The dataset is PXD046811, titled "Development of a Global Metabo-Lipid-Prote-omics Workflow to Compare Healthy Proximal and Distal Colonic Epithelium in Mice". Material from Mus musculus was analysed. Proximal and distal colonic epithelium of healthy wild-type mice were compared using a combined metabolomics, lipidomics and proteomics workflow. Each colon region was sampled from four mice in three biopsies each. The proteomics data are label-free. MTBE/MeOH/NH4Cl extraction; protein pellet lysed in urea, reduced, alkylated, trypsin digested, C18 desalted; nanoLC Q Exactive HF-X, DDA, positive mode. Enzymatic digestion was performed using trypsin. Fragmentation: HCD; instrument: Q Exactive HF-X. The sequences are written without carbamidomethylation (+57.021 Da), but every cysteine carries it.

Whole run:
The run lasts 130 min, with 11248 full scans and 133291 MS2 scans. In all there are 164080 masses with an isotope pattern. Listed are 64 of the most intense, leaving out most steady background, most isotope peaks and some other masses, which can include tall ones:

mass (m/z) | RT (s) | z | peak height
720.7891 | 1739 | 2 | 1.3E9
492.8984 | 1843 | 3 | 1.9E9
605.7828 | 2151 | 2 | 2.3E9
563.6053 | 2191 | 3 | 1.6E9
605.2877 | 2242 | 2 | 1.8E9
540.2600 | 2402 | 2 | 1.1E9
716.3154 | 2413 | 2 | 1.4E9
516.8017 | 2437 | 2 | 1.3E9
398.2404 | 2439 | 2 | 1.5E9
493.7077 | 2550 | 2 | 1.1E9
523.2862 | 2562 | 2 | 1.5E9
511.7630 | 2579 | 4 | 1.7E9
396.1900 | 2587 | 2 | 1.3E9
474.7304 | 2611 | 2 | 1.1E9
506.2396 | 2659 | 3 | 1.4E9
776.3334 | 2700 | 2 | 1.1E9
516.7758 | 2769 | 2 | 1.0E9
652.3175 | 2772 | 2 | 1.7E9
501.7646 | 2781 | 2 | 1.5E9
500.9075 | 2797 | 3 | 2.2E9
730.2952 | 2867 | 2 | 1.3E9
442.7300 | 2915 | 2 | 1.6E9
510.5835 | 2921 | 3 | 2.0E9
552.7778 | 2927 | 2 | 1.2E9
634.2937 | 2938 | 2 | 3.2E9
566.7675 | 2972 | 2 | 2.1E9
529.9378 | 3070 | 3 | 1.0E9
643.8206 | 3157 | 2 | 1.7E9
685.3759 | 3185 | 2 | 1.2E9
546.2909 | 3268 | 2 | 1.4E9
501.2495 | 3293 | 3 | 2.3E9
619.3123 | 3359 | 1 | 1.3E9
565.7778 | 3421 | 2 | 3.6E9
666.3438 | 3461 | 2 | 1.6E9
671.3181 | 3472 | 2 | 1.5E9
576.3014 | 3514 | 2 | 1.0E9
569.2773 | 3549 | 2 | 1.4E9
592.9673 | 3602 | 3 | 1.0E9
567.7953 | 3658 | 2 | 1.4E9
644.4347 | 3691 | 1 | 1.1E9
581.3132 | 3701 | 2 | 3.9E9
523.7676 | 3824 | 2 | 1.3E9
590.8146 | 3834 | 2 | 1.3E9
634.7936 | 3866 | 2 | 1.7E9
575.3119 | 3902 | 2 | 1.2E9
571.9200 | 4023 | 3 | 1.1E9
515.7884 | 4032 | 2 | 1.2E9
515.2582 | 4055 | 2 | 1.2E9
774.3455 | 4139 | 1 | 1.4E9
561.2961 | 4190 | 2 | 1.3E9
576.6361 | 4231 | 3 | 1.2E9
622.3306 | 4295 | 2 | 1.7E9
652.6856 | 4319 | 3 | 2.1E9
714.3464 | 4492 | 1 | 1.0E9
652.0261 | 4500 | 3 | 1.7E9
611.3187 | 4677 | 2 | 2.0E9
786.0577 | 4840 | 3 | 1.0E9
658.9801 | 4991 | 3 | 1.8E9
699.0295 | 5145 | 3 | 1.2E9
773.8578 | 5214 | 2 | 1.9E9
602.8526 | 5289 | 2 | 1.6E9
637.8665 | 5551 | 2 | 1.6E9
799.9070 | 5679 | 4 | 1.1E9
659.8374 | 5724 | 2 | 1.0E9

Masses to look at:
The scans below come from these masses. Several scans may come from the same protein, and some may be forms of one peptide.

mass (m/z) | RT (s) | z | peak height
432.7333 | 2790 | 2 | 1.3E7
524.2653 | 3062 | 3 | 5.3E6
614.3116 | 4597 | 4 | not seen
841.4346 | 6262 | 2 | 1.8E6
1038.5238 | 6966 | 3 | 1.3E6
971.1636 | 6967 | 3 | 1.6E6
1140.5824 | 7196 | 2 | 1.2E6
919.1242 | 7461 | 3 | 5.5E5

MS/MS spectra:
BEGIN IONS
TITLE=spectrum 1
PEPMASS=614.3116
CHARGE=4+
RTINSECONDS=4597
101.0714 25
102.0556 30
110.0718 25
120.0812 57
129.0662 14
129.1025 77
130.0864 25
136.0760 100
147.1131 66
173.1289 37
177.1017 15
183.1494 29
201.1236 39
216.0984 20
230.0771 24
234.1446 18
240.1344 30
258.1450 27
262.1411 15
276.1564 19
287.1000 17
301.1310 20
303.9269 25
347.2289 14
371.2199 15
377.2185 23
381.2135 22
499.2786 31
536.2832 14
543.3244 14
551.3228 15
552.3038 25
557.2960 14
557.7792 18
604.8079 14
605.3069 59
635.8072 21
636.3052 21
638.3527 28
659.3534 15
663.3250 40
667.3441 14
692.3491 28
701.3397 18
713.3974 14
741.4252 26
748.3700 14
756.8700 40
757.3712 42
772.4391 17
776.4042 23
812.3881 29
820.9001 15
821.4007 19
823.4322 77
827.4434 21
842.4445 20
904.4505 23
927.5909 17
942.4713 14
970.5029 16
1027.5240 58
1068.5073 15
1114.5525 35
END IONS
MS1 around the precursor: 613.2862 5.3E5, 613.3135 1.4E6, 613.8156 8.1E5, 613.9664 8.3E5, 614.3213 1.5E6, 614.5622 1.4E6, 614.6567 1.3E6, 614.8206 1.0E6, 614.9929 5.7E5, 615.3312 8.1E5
Assignments:
- 147.1131: y1 +K
- 276.1564: y2 +E
- 552.3038: y4 +YI
- 635.8072: y10^2+
- 692.3491: y11^2+ +L
- 756.8700: y12^2+ +E
- 820.9001: y13^2+ +Q
- 216.0984: b2 +TN
- 129.1025: y1-18
- 130.0864: y1-17
- 258.1450: y2-18
- 812.3881: y13-17^2+
- 101.0714: Q immonium
- 102.0556: E immonium
- 120.0812: F immonium
- 136.0760: Y immonium
- 636.3052: y10^2+ 13C
- 757.3712: y12^2+ 13C
- 821.4007: y13^2+ 13C
First choice: TNEKVELQELNDRFAN(+0.98)YIEK (more likely than not, 65%); or TNEKVELQELN(+0.98)DRFANYIEK (less likely, 25%)

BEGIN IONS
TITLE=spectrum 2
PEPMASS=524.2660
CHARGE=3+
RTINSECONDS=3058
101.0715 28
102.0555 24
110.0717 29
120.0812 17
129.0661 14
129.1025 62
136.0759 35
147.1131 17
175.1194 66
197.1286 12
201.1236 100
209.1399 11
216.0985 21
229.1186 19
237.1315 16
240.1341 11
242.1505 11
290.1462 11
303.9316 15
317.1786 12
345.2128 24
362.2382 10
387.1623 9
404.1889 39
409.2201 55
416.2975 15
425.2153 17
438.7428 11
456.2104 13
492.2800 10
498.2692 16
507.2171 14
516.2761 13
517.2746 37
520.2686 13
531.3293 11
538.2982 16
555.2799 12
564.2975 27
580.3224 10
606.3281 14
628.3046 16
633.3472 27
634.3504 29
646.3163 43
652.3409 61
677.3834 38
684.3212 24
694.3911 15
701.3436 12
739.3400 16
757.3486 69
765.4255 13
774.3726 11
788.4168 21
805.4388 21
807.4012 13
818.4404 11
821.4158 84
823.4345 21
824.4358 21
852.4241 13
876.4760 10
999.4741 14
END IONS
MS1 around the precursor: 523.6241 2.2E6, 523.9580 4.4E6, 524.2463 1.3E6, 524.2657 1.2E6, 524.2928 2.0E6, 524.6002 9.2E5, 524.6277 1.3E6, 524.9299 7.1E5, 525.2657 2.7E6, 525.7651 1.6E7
Assignments:
- 175.1194: y1 +R
- 290.1462: y2 +D
- 404.1889: y3 +N
- 517.2746: y4 +L
- 646.3163: y5 +E
- 757.3486: y6 +Q(-17.03)
- 999.4741: y8 +EL
- 216.0985: b2 +TN
- 701.3436: b6
- 387.1623: y3-17
- 628.3046: y5-18
- 739.3400: y6-18
- 852.4241: y7-18
- 456.2104: b4-17
- 555.2799: b5-17
- 684.3212: b6-17
- 102.0555: E immonium
First choice: TNEKVELQ(-17.03)ELNDR (less likely, 35%)

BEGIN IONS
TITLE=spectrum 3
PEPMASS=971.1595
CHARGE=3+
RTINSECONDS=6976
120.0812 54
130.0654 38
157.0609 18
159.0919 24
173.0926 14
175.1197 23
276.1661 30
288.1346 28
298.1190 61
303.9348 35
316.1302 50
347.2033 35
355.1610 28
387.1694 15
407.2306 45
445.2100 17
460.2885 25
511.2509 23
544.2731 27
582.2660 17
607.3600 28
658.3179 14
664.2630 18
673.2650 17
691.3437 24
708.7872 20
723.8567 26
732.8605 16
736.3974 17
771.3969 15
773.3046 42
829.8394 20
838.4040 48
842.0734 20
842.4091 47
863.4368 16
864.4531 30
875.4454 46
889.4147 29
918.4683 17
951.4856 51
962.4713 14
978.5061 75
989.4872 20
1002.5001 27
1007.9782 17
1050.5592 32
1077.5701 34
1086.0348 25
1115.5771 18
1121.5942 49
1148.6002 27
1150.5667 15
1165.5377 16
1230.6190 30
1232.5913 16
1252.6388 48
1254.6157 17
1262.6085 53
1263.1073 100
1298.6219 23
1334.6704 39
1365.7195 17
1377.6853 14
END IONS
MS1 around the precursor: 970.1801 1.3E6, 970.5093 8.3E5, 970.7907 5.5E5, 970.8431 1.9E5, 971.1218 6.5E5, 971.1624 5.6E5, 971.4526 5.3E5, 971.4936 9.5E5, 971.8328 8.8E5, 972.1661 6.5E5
Assignments:
- 175.1197: y1 +R
- 276.1661: y2 +T
- 347.2033: y3 +A
- 460.2885: y4 +L
- 607.3600: y5 +F
- 736.3974: y6 +E
- 864.4531: y7 +Q
- 978.5061: y8 +N
- 1077.5701: y9 +V
- 1148.6002: y10 +A
- 1334.6704: y12 +AD
- 889.4147: b9
- 445.2100: b9^2+
- 1002.5001: b10 +L
- 1115.5771: b11 +L
- 1230.6190: b12 +D
- 1377.6853: b13 +F
- 732.8605: b14^2+ +S
- 723.8567: b14-18^2+
- 120.0812: F immonium
First choice: RAPSYGAGELLDFSLADAVNQEFLATR (almost certain, 99%)

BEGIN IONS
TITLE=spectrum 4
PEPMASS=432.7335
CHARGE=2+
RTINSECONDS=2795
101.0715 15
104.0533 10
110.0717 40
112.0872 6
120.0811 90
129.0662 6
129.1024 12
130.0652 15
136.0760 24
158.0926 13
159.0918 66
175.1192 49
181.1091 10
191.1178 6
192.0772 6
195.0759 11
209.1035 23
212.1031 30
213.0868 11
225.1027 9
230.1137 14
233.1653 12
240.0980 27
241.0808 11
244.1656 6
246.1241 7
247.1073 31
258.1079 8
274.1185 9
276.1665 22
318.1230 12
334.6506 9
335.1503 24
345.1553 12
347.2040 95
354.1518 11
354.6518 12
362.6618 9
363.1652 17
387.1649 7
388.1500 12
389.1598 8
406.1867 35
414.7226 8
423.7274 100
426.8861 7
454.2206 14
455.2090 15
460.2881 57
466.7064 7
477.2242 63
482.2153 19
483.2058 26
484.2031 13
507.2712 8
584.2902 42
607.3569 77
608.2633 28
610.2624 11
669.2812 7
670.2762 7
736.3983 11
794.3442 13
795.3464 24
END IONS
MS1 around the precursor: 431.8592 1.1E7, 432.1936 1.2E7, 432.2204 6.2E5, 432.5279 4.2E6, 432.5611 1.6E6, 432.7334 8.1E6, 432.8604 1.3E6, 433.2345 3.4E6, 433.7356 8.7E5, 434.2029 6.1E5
Against scan 3, the neutral mass is about 2047.00 Da lighter. Recurring here: scan 3's y1, y2, y3, y4, y5 and y6.
Assignments:
- 175.1192: y1 +R
- 276.1665: y2 +T
- 347.2040: y3 +A
- 460.2881: y4 +L
- 607.3569: y5 +F
- 736.3983: y6 +E
- 258.1079: b2 +QE
- 158.0926: y1-17
- 240.0980: b2-18
- 241.0808: b2-17
- 387.1649: b3-18
- 388.1500: b3-17
- 101.0715: a1
- 230.1137: a2
- 423.7274: precursor-18^2+
- 112.0872: R-17 immonium
- 120.0811: F immonium
First choice: QEFLATR (almost certain, 99%)

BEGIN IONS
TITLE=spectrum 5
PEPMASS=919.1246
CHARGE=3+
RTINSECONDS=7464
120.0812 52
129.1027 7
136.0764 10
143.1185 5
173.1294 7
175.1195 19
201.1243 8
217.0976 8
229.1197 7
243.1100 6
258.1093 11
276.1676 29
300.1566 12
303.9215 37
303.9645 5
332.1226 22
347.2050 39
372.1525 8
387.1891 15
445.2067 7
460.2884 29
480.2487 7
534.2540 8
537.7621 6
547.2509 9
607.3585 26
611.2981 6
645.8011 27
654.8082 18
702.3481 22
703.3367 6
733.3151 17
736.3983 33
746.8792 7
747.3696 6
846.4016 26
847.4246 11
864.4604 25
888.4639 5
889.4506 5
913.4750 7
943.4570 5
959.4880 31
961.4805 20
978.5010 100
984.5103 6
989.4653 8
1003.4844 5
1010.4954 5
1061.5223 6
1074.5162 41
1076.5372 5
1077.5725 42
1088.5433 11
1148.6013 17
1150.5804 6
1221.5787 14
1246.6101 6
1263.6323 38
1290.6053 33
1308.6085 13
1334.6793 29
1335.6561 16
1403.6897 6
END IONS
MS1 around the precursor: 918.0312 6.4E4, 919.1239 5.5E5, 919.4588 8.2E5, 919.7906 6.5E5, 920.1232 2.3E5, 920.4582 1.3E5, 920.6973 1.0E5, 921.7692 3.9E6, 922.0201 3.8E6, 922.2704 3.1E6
Against scan 3, the neutral mass is about 156.10 Da lighter. The peaks in common include scan 3's y4, y5, y6, y7, y8, y9, y10 and y12. Shifted by that mass: that scan's b9 to 733.3151 (b8 here), b10 to 846.4016 (b9 here), b11 to 959.4880 (b10 here), b12 to 1074.5162 (b11 here), b13 to 1221.5787 (b12 here).
Assignments:
- 175.1195: y1 +R
- 276.1676: y2 +T
- 347.2050: y3 +A
- 460.2884: y4 +L
- 607.3585: y5 +F
- 736.3983: y6 +E
- 864.4604: y7 +Q
- 978.5010: y8 +N
- 1077.5725: y9 +V
- 1148.6013: y10 +A
- 1263.6323: y11 +D
- 1334.6793: y12 +A
- 547.2509: b6
- 733.3151: b8 +GE
- 846.4016: b9 +L
- 959.4880: b10 +L
- 1074.5162: b11 +D
- 1221.5787: b12 +F
- 1308.6085: b13 +S
- 847.4246: y7-17
- 961.4805: y8-17
- 1246.6101: y11-17
- 1290.6053: b13-18
- 1403.6897: b14-18
- 173.1294: SL-28 internal
- 201.1243: SL internal
- 229.1197: LD internal
- 243.1100: NQ internal
- 258.1093: QE internal
- 300.1566: GEL internal
- 372.1525: NQE internal
- 387.1891: SLAD internal
- 120.0812: F immonium
- 136.0764: Y immonium
First choice: APSYGAGELLDFSLADAVNQEFLATR (almost certain, 98%)

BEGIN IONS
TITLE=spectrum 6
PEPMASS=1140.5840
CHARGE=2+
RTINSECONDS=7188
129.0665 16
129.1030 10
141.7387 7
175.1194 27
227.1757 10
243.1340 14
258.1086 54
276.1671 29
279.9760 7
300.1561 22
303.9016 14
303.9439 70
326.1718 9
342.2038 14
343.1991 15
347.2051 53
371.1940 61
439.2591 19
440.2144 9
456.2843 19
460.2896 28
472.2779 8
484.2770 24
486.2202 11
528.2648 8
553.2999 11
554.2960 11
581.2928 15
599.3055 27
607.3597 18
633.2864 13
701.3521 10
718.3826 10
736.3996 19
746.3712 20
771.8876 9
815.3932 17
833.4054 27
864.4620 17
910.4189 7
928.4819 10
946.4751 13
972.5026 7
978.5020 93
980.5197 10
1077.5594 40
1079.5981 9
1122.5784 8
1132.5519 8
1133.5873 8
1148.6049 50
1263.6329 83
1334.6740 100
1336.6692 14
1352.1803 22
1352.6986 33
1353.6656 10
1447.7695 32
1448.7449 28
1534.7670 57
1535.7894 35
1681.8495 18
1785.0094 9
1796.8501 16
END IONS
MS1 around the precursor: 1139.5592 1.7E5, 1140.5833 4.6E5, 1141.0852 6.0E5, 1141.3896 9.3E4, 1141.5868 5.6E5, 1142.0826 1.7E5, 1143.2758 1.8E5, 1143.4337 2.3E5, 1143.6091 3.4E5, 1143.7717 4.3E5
Compared with scan 5, the neutral mass is about 475.20 Da lighter. Shared peaks include scan 5's y5, y6, y7, y8, y9, y10, y11 and y12. Moved by the same mass: scan 5's b8 to 258.1086 (b3 here), b9 to 371.1940 (b4 here), b10 to 484.2770 (b5 here), b11 to 599.3055 (b6 here), b12 to 746.3712 (b7 here).
Assignments:
- 175.1194: y1 +R
- 276.1671: y2 +T
- 347.2051: y3 +A
- 460.2896: y4 +L
- 607.3597: y5 +F
- 736.3996: y6 +E
- 864.4620: y7 +Q
- 978.5020: y8 +N
- 1077.5594: y9 +V
- 1148.6049: y10 +A
- 1263.6329: y11 +D
- 1334.6740: y12 +A
- 1447.7695: y13 +L
- 1534.7670: y14 +S
- 1681.8495: y15 +F
- 129.0665: b2 +AG
- 258.1086: b3 +E
- 371.1940: b4 +L
- 484.2770: b5 +L
- 599.3055: b6 +D
- 746.3712: b7 +F
- 833.4054: b8 +S
- 946.4751: b9 +L
- 1132.5519: b11 +AD
- 718.3826: y6-18
- 581.2928: b6-18
- 815.3932: b8-18
- 928.4819: b9-18
- 343.1991: a4
- 456.2843: a5
- 227.1757: LL internal
- 243.1340: EL internal
- 300.1561: GEL internal
- 342.2038: LLD internal
First choice: AGELLDFSLADAVNQEFLATR (almost certain, 99%)

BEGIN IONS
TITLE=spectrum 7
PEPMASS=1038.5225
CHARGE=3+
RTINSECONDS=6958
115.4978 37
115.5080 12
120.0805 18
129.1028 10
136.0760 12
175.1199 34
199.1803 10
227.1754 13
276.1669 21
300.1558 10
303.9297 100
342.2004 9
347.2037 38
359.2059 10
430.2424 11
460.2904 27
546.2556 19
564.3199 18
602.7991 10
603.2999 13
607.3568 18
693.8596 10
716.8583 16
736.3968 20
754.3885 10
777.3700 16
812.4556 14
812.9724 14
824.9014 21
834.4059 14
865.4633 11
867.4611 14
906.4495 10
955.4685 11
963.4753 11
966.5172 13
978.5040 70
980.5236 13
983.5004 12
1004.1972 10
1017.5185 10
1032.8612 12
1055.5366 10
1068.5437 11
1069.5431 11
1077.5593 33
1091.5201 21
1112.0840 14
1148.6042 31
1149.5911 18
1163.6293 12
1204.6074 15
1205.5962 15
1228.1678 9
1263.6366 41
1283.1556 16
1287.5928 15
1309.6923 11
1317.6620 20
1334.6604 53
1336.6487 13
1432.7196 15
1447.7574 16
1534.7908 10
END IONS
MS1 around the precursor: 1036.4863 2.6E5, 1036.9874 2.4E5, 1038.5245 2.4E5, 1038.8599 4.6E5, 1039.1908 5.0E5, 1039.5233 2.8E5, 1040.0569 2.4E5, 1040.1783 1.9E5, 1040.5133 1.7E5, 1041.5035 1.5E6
Compared with scan 3, the neutral mass is about 202.09 Da heavier. The two peak together, so the shorter may have broken off the longer in the ion source. Shared peaks include that scan's y3, y4, y5, y6, y8, y9, y10 and y12. Moved by the same mass, divided by the ion's charge: that scan's b9 to 1091.5201 (b11 here), b9^2+ to 546.2556 (b11^2+ here), b10 to 1204.6074 (b12 here), b11 to 1317.6620 (b13 here), b12 to 1432.7196 (b14 here).
Assignments:
- 175.1199: y1 +R
- 276.1669: y2 +T
- 347.2037: y3 +A
- 460.2904: y4 +L
- 607.3568: y5 +F
- 736.3968: y6 +E
- 978.5040: y8 +NQ
- 1077.5593: y9 +V
- 1148.6042: y10 +A
- 1263.6366: y11 +D
- 1334.6604: y12 +A
- 1447.7574: y13 +L
- 1534.7908: y14 +S
- 955.4685: y17^2+ +LDF
- 359.2059: b3 +TTR
- 430.2424: b4 +A
- 834.4059: b8
- 1091.5201: b11 +AGE
- 546.2556: b11^2+
- 1204.6074: b12 +L
- 602.7991: b12^2+
- 1317.6620: b13 +L
- 1432.7196: b14 +D
- 716.8583: b14^2+
- 983.5004: b19^2+
- 1068.5437: b21^2+ +AV
- 824.9014: b16-18^2+
- 1032.8612: precursor-17^3+
- 199.1803: LL-28 internal
- 227.1754: LL internal
- 300.1558: GEL internal
- 342.2004: LLD internal
- 120.0805: F immonium
- 136.0760: Y immonium
- 603.2999: b12^2+ 13C
First choice: TTRAPSYGAGELLDFSLADAVNQEFLATR (almost certain, 99%)

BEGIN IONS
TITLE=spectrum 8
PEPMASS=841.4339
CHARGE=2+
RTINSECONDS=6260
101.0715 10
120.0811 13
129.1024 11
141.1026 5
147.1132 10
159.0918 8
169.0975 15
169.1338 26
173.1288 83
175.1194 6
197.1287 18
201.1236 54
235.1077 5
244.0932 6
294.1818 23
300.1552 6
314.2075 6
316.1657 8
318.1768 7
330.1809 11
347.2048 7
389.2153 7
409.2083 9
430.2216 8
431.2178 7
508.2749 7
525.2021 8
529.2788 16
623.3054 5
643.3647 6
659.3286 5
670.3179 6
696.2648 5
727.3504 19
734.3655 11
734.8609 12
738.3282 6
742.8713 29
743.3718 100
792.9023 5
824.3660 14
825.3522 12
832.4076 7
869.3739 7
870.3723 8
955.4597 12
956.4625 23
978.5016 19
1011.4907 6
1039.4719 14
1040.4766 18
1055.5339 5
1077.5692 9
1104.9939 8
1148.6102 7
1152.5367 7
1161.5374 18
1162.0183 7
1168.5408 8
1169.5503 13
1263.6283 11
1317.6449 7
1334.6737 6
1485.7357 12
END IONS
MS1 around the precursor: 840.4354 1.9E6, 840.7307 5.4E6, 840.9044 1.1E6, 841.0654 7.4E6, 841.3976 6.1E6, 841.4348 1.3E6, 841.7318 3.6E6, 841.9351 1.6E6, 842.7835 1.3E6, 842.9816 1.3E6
Against scan 6, the neutral mass is about 598.30 Da lighter. Shared peaks include scan 6's y1, y3, y8, y9, y10, y11 and y12. Moved by the same mass: scan 6's b8 to 235.1077 (b2 here).
Assignments:
- 175.1194: y1 +R
- 347.2048: y3 +AT
- 978.5016: y8
- 1077.5692: y9 +V
- 1148.6102: y10 +A
- 1263.6283: y11 +D
- 1334.6737: y12 +A
- 235.1077: b2 +FS
- 659.3286: y12-17^2+
- 330.1809: b3-18
- 1317.6449: b12-18
- 101.0715: Q immonium
- 120.0811: F immonium
First choice: FSLADAVNQEFLATR (highly likely, 90%)

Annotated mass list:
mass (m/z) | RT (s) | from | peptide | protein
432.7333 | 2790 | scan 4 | QEFLATR | Des (or a close relative)
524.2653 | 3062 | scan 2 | TNEKVELQ(-17.03)ELNDR (only a guess) | Des (or a close relative), if the peptide is right
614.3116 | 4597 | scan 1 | TNEKVELQELNDRFAN(+0.98)YIEK (site uncertain) | Des
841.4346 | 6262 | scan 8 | FSLADAVNQEFLATR | Des
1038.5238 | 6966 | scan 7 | TTRAPSYGAGELLDFSLADAVNQEFLATR | Des
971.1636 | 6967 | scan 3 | RAPSYGAGELLDFSLADAVNQEFLATR | Des
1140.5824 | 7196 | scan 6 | AGELLDFSLADAVNQEFLATR | Des
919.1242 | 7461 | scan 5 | APSYGAGELLDFSLADAVNQEFLATR | Des

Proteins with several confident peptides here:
- Scans 1, 3, 4, 5, 6, 7 and 8: 7 peptides of Desmin (Des, P31001). These scans cover residues 76-124 of its 469 residues. 1 of the peptides could also come from a close relative. Scan 2 may belong here too.